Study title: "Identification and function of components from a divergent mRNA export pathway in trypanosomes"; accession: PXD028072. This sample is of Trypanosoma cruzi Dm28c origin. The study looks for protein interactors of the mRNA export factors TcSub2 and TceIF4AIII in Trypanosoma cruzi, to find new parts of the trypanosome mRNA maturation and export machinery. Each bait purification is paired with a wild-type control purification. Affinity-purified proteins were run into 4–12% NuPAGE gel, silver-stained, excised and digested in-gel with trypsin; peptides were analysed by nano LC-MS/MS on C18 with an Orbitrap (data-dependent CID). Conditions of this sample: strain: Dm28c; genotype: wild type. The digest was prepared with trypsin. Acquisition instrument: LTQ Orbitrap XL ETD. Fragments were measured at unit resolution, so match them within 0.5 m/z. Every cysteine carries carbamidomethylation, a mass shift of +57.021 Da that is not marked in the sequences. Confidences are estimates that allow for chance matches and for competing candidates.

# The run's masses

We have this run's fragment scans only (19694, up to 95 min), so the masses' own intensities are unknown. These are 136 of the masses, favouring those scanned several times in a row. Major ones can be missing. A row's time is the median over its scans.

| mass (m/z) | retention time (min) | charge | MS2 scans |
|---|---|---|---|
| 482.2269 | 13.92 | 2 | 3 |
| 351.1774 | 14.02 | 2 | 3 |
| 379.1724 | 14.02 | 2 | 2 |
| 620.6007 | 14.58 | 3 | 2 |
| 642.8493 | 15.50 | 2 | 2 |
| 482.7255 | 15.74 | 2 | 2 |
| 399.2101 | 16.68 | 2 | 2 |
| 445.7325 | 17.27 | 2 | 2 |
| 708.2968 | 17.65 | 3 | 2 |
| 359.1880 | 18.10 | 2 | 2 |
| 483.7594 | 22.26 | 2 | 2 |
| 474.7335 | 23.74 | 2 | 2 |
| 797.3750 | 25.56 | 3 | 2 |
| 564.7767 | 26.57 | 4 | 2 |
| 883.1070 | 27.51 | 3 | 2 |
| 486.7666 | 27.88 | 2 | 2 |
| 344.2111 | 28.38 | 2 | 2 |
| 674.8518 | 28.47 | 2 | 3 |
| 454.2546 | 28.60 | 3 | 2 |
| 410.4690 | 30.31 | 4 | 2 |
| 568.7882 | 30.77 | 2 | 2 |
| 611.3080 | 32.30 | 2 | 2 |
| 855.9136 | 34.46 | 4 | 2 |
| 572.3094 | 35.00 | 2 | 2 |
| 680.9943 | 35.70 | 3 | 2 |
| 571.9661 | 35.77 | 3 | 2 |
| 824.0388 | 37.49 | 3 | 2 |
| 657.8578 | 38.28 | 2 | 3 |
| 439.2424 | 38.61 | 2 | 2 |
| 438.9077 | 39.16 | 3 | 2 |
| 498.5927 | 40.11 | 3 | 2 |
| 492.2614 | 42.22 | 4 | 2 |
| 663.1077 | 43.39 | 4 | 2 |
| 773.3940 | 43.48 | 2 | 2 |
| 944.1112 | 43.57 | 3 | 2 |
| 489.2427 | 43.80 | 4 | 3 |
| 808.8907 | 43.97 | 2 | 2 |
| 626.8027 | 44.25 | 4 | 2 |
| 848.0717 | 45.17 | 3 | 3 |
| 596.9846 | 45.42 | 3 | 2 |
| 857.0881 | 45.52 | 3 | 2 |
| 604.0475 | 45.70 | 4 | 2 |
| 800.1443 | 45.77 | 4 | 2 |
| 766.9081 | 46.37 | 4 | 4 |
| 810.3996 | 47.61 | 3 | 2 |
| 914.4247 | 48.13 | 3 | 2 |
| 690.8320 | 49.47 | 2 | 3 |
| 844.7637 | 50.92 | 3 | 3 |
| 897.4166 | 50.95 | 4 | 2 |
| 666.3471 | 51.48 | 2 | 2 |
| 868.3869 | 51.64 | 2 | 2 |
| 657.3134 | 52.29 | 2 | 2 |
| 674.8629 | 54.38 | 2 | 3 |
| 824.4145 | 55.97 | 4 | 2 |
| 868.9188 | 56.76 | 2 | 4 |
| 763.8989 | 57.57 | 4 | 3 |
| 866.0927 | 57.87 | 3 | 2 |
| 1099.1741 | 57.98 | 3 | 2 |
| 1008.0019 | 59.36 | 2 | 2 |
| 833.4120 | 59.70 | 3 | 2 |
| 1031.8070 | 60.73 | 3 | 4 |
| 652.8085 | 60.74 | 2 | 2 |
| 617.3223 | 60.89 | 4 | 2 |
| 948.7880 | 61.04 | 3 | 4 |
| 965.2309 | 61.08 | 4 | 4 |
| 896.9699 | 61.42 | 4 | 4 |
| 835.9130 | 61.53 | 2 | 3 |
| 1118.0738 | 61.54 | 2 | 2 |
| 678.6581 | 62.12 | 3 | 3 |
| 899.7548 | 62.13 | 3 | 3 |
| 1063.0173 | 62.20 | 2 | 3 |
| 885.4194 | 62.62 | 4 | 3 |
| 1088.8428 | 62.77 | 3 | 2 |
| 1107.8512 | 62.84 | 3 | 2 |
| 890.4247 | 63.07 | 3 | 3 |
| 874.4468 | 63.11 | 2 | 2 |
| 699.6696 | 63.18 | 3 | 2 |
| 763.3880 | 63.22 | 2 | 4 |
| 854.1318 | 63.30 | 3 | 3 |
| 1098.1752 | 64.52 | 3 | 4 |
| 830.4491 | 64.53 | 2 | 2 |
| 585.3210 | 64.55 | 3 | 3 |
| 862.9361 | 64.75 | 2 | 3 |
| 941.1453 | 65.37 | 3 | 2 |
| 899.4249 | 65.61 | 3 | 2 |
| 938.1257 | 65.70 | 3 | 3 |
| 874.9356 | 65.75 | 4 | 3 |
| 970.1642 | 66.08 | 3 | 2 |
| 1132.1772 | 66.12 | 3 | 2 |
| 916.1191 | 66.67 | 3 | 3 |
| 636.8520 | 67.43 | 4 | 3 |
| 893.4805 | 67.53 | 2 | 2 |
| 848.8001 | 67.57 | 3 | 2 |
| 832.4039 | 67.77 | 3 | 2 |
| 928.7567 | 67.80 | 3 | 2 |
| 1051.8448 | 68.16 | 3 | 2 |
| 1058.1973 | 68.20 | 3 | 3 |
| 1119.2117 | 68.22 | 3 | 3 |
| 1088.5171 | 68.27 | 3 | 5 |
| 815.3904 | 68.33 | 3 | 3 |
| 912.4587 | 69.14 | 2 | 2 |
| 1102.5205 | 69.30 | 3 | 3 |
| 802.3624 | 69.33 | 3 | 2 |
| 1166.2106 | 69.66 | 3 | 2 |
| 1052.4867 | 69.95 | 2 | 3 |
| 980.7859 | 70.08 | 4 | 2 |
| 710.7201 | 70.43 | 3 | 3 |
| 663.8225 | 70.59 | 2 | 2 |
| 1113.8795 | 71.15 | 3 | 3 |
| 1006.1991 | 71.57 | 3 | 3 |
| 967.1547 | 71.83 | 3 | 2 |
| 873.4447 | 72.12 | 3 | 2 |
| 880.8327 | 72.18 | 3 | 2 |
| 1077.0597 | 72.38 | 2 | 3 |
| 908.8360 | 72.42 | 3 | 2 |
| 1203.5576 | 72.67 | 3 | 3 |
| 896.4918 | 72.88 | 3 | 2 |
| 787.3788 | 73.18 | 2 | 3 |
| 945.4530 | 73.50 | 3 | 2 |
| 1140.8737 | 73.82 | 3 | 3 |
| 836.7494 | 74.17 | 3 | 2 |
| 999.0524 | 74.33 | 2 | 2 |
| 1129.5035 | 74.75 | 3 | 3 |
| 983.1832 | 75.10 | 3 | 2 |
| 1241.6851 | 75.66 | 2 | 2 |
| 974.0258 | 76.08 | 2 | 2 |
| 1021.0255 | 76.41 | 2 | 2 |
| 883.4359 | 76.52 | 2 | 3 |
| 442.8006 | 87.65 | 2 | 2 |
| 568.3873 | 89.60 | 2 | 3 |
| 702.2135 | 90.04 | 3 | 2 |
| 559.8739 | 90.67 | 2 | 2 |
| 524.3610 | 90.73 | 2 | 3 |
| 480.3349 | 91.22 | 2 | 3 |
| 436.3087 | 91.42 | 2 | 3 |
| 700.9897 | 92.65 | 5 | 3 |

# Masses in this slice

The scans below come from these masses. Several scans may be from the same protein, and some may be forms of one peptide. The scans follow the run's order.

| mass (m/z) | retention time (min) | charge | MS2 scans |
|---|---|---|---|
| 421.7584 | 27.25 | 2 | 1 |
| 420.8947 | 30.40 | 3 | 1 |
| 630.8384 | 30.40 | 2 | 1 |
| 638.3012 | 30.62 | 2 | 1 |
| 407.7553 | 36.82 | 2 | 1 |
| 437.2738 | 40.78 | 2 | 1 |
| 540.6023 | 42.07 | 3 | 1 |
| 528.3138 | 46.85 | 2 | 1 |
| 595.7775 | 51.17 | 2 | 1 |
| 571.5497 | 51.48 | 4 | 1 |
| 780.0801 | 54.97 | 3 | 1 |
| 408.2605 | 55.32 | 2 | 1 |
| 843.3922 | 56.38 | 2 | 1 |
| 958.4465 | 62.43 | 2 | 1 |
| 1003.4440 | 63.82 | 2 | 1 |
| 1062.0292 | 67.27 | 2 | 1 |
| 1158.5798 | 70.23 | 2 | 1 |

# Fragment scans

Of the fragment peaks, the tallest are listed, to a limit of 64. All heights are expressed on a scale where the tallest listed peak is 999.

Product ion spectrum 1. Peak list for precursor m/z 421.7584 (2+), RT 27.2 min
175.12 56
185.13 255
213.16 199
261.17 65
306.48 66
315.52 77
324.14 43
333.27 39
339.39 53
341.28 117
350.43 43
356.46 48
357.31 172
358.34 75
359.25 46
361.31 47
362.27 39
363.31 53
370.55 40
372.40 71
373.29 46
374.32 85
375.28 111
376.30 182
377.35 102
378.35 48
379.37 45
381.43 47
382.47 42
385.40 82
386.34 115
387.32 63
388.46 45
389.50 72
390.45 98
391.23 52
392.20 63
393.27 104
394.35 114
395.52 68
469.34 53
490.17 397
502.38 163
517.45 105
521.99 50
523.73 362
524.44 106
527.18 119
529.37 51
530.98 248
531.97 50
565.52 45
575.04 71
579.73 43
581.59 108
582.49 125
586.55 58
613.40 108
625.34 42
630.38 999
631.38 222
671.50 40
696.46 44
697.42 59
Fragment annotation: 185.13 (a2); 213.16 (b2); 261.17 (y2); 341.28 (b3); 357.31 (y3-NH3); 374.32 (y3); 469.34 (b4); 502.38 (y4); 582.49 (b5); 613.40 (y5-NH3); 630.38 (y5); 631.38 (y5+i); 696.46 (b6)
Suggested sequence: VIQQLNK (99%)

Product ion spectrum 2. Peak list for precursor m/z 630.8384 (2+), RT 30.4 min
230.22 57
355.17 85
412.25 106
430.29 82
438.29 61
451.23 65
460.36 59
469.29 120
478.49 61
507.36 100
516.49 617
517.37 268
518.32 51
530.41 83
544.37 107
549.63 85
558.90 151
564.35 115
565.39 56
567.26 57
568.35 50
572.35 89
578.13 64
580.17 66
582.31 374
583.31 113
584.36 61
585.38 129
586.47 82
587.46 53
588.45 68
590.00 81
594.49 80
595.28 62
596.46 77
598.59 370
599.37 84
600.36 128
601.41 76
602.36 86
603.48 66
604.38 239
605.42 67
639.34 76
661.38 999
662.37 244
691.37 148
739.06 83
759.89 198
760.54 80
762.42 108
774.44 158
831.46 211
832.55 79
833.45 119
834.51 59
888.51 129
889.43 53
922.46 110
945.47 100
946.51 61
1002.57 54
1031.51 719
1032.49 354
Fragment annotation: 230.22 (b2); 412.25 (y4-H2O); 430.29 (y4); 516.49 (y10^2); 544.37 (y5); 691.37 (y6); 762.42 (y7); 831.46 (b8); 832.55 (b8+i); 833.45 (y8); 834.51 (y8+i); 1031.51 (y10); 1032.49 (y10+i)
Suggested sequence: TKPTAAFNPTGR (99%)

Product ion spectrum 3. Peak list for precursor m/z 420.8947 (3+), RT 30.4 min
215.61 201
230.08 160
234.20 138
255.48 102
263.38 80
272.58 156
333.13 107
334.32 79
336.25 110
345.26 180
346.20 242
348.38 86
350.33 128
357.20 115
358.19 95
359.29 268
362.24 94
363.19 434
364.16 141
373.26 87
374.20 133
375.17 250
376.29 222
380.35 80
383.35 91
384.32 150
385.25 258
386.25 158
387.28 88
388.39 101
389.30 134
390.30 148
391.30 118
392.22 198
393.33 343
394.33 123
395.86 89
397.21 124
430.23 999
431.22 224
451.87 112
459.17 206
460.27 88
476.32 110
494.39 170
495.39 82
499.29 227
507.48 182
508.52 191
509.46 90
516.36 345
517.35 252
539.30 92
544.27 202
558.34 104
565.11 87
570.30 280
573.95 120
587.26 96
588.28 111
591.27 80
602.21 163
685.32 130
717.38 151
Same neutral mass as scan 2, at another charge and at about the same time. Shared peaks include that scan's b2, y4, y5 and y10^2.
Fragment annotation: 230.08 (b2); 333.13 (y3); 346.20 (y6^2); 359.29 (b7^2); 430.23 (y4); 431.22 (y4+i); 499.29 (b5); 516.36 (y10^2); 544.27 (y5); 570.30 (b6); 717.38 (b7)
Suggested sequence: TKPTAAFNPTGR (99%)

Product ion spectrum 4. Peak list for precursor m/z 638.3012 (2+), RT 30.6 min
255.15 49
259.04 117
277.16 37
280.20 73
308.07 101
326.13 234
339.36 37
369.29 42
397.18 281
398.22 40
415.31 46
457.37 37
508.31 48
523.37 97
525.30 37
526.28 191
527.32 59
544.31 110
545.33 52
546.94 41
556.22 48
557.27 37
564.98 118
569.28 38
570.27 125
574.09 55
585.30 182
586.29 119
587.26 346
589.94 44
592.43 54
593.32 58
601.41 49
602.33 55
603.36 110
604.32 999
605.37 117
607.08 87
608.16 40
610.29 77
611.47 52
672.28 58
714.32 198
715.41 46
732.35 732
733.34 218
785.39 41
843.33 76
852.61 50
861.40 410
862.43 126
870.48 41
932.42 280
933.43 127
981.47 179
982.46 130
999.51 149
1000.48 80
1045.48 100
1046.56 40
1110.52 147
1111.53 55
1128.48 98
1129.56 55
Fragment annotation: 259.04 (y2-H2O); 277.16 (y2); 326.13 (b3-H2O); 397.18 (b4-H2O); 415.31 (b4); 523.37 (y9^2); 526.28 (b5-H2O); 527.32 (b5-H2O+i); 544.31 (b5); 545.33 (b5+i); 564.98 (b10^2 or y10-H2O^2); 604.32 (y5); 605.37 (y5+i); 672.28 (b6); 714.32 (y6-H2O); 732.35 (y6); 733.34 (y6+i); 843.33 (y7-H2O); 861.40 (y7); 862.43 (y7+i); 870.48 (b8); 932.42 (y8); 933.43 (y8+i); 981.47 (b9-H2O); 999.51 (b9); 1000.48 (b9+i); 1045.48 (y9); 1046.56 (y9+i); 1110.52 (b10-H2O); 1128.48 (b10)
Suggested sequence: ETLAEKPTEEE (99%)

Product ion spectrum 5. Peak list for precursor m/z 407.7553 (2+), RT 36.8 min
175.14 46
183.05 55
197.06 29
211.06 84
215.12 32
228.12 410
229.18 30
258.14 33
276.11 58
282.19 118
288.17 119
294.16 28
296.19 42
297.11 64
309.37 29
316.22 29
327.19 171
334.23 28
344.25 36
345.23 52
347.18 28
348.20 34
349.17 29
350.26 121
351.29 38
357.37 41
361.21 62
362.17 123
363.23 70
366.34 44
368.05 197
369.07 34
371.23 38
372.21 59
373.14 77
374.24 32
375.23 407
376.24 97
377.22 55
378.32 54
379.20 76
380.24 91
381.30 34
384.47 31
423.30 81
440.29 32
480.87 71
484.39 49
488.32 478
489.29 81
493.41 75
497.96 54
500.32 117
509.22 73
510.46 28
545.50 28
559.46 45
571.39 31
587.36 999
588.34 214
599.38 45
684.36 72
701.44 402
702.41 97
Fragment annotation: 211.06 (b2-NH3); 228.12 (b2); 258.14 (y2-H2O); 276.11 (y2); 327.19 (b3); 375.23 (y3); 376.24 (y3+i); 423.30 (b4-NH3); 440.29 (b4); 488.32 (y4); 489.29 (y4+i); 587.36 (y5); 588.34 (y5+i); 684.36 (y6-NH3); 701.44 (y6); 702.41 (y6+i)
Suggested sequence: INVIVEK (95%)

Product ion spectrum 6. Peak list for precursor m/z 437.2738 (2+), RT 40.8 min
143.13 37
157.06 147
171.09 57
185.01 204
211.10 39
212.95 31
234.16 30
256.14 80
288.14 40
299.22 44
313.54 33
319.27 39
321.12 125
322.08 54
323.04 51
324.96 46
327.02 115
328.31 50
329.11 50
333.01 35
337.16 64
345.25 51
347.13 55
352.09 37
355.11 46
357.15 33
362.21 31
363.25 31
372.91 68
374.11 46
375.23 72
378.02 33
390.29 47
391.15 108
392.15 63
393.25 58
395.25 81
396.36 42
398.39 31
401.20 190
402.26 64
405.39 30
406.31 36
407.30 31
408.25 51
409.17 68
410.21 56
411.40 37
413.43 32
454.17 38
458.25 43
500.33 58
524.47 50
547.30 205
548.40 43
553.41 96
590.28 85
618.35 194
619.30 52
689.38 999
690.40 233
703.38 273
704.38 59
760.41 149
Fragment annotation: 157.06 (a2); 185.01 (b2); 234.16 (y2); 256.14 (b3); 299.22 (a4); 321.12 (y3); 327.02 (b4); 547.30 (y5); 548.40 (y5+i); 553.41 (b6); 618.35 (y6); 619.30 (y6+i); 689.38 (y7); 690.40 (y7+i); 760.41 (y8)
Suggested sequence: LAAALLSSK (99%)

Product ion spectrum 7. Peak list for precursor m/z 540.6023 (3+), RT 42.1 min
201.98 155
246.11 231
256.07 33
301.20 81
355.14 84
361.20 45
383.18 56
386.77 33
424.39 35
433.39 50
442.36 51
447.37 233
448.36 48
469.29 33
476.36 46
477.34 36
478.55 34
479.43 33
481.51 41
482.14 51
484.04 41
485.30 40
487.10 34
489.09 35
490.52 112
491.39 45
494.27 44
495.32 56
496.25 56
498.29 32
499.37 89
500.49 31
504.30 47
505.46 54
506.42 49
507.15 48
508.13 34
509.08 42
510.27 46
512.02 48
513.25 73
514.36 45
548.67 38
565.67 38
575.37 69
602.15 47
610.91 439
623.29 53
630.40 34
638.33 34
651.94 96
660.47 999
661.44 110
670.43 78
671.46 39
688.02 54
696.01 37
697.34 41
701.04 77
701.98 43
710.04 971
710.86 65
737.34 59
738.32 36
Fragment annotation: 201.98 (b2); 246.11 (y2); 301.20 (b3); 361.20 (y3); 490.52 (b9-H2O^2); 499.37 (b9^2); 610.91 (y10^2); 623.29 (y5); 660.47 (y11^2); 710.04 (y12^2)
Suggested sequence: SNVVAHFQNVYDAR (99%)

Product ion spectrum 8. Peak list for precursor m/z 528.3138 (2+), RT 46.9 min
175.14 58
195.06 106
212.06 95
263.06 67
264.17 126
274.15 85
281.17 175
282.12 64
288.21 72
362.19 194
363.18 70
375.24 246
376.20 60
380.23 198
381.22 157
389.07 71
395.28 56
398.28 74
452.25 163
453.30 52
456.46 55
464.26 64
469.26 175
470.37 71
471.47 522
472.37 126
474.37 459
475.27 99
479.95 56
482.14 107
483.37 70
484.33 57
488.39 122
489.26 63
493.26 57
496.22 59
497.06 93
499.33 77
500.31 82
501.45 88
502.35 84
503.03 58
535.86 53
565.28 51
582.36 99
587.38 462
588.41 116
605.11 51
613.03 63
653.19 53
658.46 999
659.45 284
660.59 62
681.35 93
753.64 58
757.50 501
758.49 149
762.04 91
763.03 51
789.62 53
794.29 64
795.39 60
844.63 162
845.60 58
Fragment annotation: 175.14 (y1); 195.06 (b2-NH3); 212.06 (b2); 281.17 (b3-H2O); 288.21 (y2); 375.24 (y3); 376.20 (y3+i); 380.23 (b4-H2O); 398.28 (b4); 452.25 (b5-NH3); 453.30 (b5-NH3+i); 469.26 (b5); 470.37 (b5+i); 471.47 (y9^2); 474.37 (y4); 475.27 (y4+i); 565.28 (b6-NH3); 582.36 (b6); 587.38 (y5); 588.41 (y5+i); 658.46 (y6); 659.45 (y6+i); 681.35 (b7); 757.50 (y7); 758.49 (y7+i); 844.63 (y8); 845.60 (y8+i)
Suggested sequence: NPSVAIVSLR (99%)

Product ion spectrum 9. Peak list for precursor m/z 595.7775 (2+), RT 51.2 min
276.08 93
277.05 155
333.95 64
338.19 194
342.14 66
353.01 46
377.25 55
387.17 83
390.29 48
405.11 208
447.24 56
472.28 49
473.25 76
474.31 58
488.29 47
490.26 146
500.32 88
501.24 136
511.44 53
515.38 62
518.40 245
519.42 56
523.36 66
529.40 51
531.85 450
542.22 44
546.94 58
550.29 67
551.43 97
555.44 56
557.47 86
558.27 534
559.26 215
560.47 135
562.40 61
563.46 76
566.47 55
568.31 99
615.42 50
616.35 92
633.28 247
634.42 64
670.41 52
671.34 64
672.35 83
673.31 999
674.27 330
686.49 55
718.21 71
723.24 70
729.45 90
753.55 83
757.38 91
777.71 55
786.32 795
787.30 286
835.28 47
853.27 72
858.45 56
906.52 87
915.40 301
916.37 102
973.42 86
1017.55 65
Fragment annotation: 276.08 (b3); 338.19 (y2); 377.25 (a4); 387.17 (b4-H2O); 405.11 (b4); 490.26 (a5); 500.32 (b5-H2O); 501.24 (y3); 518.40 (b5); 519.42 (b5+i); 531.85 (y8^2); 551.43 (y9-H2O^2); 558.27 (y4); 559.26 (y4+i); 633.28 (b6); 634.42 (b6+i); 672.35 (b7-H2O); 673.31 (y5); 674.27 (y5+i); 786.32 (y6); 787.30 (y6+i); 835.28 (b8-H2O); 853.27 (b8); 915.40 (y7); 916.37 (y7+i)
Suggested sequence: AGFELDGYYR (99%)

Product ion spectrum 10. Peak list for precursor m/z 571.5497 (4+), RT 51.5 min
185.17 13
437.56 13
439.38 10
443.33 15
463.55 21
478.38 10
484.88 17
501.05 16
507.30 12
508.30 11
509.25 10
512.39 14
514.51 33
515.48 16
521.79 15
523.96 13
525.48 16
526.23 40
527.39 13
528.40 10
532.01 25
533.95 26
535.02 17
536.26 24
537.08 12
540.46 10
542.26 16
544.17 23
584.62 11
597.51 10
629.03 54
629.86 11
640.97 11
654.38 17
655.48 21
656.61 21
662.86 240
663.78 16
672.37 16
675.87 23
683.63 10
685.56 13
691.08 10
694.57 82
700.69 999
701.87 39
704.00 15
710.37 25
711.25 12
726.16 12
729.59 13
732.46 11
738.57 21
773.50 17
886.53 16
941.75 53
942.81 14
Fragment annotation: 514.51 (b5); 536.26 (b10^2); 629.03 (y16^3); 655.48 (y11^2); 662.86 (y17^3); 694.57 (y18-H2O^3 or y6-NH3); 700.69 (y18^3); 738.57 (b13^2)
Suggested sequence: ALLTDAFQNPEFKPHLNEAK (90%)

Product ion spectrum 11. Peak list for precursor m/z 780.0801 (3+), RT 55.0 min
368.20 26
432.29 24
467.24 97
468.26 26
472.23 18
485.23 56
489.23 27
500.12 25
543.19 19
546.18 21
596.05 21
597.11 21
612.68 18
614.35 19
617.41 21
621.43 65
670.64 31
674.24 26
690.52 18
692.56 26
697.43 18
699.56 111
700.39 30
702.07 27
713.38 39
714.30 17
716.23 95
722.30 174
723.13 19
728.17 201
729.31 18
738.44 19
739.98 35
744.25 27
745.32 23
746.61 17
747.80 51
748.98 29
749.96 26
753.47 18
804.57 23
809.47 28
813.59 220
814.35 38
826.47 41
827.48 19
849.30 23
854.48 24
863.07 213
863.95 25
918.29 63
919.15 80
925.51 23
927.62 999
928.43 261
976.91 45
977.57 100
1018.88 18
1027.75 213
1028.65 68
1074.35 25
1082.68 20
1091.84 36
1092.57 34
Fragment annotation: 368.20 (b4-H2O); 432.29 (y4); 467.24 (b5-H2O); 485.23 (b5); 621.43 (y12^2); 699.56 (y14^2); 713.38 (b7); 714.30 (b7+i); 722.30 (y21-H2O^3); 728.17 (y21^3); 809.47 (b8-NH3); 813.59 (y16^2); 826.47 (b8); 827.48 (b8+i); 863.07 (y17^2); 925.51 (y9); 927.62 (y18^2); 1027.75 (y20^2)
Suggested sequence: GVQTVEVLDGVNSDSGLHVLTAK (99%)

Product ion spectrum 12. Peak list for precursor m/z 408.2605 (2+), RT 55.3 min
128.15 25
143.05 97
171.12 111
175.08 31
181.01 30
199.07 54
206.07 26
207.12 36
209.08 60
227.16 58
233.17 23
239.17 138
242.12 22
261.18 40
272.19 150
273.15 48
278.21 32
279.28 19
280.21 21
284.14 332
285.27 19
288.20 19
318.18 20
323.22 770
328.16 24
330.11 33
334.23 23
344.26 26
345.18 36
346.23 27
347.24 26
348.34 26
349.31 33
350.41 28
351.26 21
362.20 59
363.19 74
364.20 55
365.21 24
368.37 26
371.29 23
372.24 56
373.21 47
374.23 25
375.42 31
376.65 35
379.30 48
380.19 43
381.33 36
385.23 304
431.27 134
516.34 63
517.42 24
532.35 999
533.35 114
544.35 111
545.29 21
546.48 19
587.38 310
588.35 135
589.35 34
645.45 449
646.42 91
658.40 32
Fragment annotation: 143.05 (a2); 171.12 (b2); 175.08 (y1); 272.19 (y2); 284.14 (b3); 323.22 (y5^2); 385.23 (y3); 431.27 (b4); 532.35 (y4); 533.35 (y4+i); 544.35 (b5); 545.29 (b5+i); 645.45 (y5); 646.42 (y5+i)
Suggested sequence: GLLFIPR (95%)

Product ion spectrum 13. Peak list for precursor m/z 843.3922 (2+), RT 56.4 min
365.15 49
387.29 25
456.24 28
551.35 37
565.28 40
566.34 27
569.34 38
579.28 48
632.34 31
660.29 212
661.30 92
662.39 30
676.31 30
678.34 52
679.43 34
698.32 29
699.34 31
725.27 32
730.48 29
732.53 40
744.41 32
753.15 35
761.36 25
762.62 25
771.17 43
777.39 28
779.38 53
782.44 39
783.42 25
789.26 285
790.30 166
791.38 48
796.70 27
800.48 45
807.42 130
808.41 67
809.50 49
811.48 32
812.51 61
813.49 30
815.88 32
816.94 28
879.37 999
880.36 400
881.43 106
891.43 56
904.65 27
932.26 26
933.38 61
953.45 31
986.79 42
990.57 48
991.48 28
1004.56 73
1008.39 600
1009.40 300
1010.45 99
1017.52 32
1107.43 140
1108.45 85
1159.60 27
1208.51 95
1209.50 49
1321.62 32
Fragment annotation: 365.15 (b3); 565.28 (y4); 579.28 (b5); 660.29 (b6-H2O); 661.30 (b6-H2O+i); 678.34 (b6); 725.27 (y5); 779.38 (a7); 782.44 (y6); 783.42 (y6+i); 789.26 (b7-H2O); 790.30 (b7-H2O+i); 807.42 (b7); 808.41 (b7+i); 879.37 (y7); 880.36 (y7+i); 1008.39 (y8); 1009.40 (y8+i); 1107.43 (y9); 1108.45 (y9+i); 1208.51 (y10); 1209.50 (y10+i); 1321.62 (y11)
Suggested sequence: GFCLTVEPGCYINR (99%)

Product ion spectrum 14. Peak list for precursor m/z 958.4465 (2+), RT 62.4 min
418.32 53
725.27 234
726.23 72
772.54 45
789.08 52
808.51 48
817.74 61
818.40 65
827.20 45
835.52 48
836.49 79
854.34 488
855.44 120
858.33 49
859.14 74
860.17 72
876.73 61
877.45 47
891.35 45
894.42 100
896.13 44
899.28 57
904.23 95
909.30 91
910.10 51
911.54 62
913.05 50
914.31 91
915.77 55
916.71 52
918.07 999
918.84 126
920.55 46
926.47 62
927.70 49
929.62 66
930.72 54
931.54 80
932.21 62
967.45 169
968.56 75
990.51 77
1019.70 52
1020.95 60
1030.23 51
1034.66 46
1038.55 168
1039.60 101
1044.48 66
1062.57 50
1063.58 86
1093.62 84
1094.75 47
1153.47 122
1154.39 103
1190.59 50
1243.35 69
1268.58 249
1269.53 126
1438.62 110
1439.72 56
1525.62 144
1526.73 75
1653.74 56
Fragment annotation: 418.32 (y4); 725.27 (y6); 726.23 (y6+i); 854.34 (y7); 855.44 (y7+i); 967.45 (y8); 968.56 (y8+i); 1038.55 (y9); 1039.60 (y9+i); 1044.48 (b11-H2O); 1062.57 (b11); 1153.47 (y10); 1154.39 (y10+i); 1268.58 (y11); 1269.53 (y11+i); 1438.62 (y13); 1439.72 (y13+i); 1525.62 (y14); 1526.73 (y14+i); 1653.74 (y16)
Suggested sequence: YVGASGLDDAIECFSVGR (99%)

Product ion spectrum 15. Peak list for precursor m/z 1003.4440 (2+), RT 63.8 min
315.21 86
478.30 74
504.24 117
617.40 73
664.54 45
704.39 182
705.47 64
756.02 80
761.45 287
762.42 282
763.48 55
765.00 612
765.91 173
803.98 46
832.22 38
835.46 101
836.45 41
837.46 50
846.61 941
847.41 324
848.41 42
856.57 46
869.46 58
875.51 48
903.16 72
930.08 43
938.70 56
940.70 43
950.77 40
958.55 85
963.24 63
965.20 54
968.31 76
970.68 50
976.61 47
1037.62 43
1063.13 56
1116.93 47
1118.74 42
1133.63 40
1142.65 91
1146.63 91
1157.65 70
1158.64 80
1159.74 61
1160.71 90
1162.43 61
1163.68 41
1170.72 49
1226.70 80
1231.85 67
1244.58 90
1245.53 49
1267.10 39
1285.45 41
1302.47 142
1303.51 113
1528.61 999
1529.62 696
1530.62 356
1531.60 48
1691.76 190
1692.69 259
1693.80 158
Fragment annotation: 315.21 (b3); 478.30 (b4); 504.24 (y4); 617.40 (y5); 704.39 (y6 or b6); 756.02 (y12-H2O^2); 765.00 (y12^2); 835.46 (y7); 837.46 (y13-H2O^2); 846.61 (y13^2); 903.16 (y14^2); 1142.65 (y9); 1285.45 (b10-NH3); 1302.47 (b10); 1303.51 (b10+i); 1528.61 (y12); 1529.62 (y12+i); 1691.76 (y13)
Suggested sequence: NSIYPECCFMSLTLDR (99%)

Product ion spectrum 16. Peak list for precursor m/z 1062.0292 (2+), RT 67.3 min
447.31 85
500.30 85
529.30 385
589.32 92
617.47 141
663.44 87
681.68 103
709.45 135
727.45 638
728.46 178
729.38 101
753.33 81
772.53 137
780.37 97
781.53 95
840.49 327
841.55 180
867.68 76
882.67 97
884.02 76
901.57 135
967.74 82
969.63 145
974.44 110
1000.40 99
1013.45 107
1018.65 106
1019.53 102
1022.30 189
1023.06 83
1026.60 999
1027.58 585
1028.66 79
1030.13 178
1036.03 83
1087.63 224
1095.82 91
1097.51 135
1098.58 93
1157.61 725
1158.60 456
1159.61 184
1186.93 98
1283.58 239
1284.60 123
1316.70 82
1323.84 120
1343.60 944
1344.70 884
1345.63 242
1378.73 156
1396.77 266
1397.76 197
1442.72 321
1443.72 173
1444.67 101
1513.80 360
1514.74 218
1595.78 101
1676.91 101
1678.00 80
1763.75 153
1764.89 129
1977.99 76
Fragment annotation: 447.31 (b4); 529.30 (y5); 663.44 (y12-H2O^2 or b6-H2O); 709.45 (y7-H2O); 727.45 (y7); 728.46 (y7+i); 780.37 (b7); 840.49 (y8); 841.55 (y8+i); 882.67 (y16^2); 969.63 (y9); 1026.60 (y10); 1027.58 (y10+i); 1097.51 (b9); 1098.58 (b9+i); 1157.61 (y11); 1158.60 (y11+i); 1283.58 (b11); 1284.60 (b11+i); 1343.60 (y12); 1344.70 (y12+i); 1378.73 (b12-H2O); 1396.77 (b12); 1397.76 (b12+i); 1442.72 (y13); 1443.72 (y13+i); 1513.80 (y14); 1514.74 (y14+i); 1676.91 (y15); 1678.00 (y15+i); 1763.75 (y16); 1764.89 (y16+i)
Suggested sequence: YPVSYAVWMGELPTPEGVK (98%)

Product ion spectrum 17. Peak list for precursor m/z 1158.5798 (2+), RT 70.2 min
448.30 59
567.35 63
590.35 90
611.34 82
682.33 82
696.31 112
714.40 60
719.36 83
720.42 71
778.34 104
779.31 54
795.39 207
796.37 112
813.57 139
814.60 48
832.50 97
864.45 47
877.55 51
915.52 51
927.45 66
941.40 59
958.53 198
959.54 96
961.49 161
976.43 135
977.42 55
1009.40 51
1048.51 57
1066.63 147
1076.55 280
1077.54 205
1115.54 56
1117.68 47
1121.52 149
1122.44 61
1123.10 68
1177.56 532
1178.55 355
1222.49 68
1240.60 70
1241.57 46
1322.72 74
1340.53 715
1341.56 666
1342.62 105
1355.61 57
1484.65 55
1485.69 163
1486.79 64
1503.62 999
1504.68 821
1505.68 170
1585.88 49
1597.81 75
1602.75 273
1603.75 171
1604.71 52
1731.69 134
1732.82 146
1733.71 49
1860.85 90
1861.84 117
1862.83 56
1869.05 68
Fragment annotation: 448.30 (y4); 567.35 (b6-H2O); 590.35 (y6); 696.31 (b7-H2O); 714.40 (b7); 719.36 (y7); 795.39 (b8-H2O); 796.37 (b8-H2O+i); 813.57 (b8); 814.60 (b8+i); 832.50 (y8); 958.53 (b9-H2O); 959.54 (b9-H2O+i); 961.49 (y9); 976.43 (b9); 977.42 (b9+i); 1066.63 (y19^2); 1076.55 (y10); 1077.54 (y10+i); 1121.52 (b10-H2O); 1122.44 (b10-H2O+i); 1177.56 (y11); 1178.55 (y11+i); 1222.49 (b11-H2O); 1240.60 (b11); 1241.57 (b11+i); 1322.72 (y12-H2O); 1340.53 (y12); 1341.56 (y12+i); 1355.61 (b12); 1484.65 (b13); 1485.69 (y13-H2O); 1486.79 (y13-H2O+i); 1503.62 (y13); 1504.68 (y13+i); 1585.88 (y14-NH3); 1597.81 (b14); 1602.75 (y14); 1603.75 (y14+i); 1731.69 (y15); 1732.82 (y15+i); 1860.85 (y16); 1861.84 (y16+i)
Suggested sequence: LATGLEEVYYTDEIEAALTSK (99%)

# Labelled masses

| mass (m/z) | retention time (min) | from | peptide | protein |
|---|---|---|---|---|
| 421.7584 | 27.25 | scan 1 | VIQQLNK | RRM domain-containing protein (V5BL51) |
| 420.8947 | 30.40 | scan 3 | TKPTAAFNPTGR | RRM domain-containing protein (V5BL51) |
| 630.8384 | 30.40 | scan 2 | TKPTAAFNPTGR | RRM domain-containing protein (V5BL51) |
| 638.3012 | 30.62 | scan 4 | ETLAEKPTEEE | RRM domain-containing protein (V5BL51) |
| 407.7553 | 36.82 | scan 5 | INVIVEK | RRM domain-containing protein (V5BL51) |
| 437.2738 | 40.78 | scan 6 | LAAALLSSK | Xaa-Pro dipeptidase (V5B3T7) |
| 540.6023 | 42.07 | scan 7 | SNVVAHFQNVYDAR | RRM domain-containing protein (V5BL51) |
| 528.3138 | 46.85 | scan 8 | NPSVAIVSLR | RRM domain-containing protein (V5BL51) |
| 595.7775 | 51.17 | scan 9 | AGFELDGYYR | RRM domain-containing protein (V5BL51) |
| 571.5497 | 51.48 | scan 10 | ALLTDAFQNPEFKPHLNEAK | Xaa-Pro dipeptidase (V5B3T7) |
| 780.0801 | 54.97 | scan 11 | GVQTVEVLDGVNSDSGLHVLTAK | Xaa-Pro dipeptidase (V5B3T7) |
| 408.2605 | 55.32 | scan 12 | GLLFIPR | Xaa-Pro dipeptidase (V5B3T7) |
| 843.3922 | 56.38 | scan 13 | GFCLTVEPGCYINR | Xaa-Pro dipeptidase (V5B3T7) |
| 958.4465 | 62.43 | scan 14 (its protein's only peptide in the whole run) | YVGASGLDDAIECFSVGR | Fe2OG dioxygenase domain-containing protein (V5BGC6) (rests on one peptide) |
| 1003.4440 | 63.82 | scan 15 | NSIYPECCFMSLTLDR | RRM domain-containing protein (V5BL51) |
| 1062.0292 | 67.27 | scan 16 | YPVSYAVWMGELPTPEGVK | Xaa-Pro dipeptidase (V5B3T7) |
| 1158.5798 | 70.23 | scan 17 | LATGLEEVYYTDEIEAALTSK | Xaa-Pro dipeptidase (V5B3T7) |

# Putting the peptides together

- Scans 1, 2, 3, 4, 5, 7, 8, 9 and 15: 8 peptides of RRM domain-containing protein (TCDM_04393, V5BL51). These scans cover residues 92-98, 145-167, 302-315, 371-382, 410-419, 421-430 and 480-490 of its 490 residues.
- Scans 6, 10, 11, 12, 13, 16 and 17: 7 peptides of Xaa-Pro dipeptidase (TCDM_03358, V5B3T7). These scans cover residues 34-42, 94-163 and 404-437 of its 491 residues.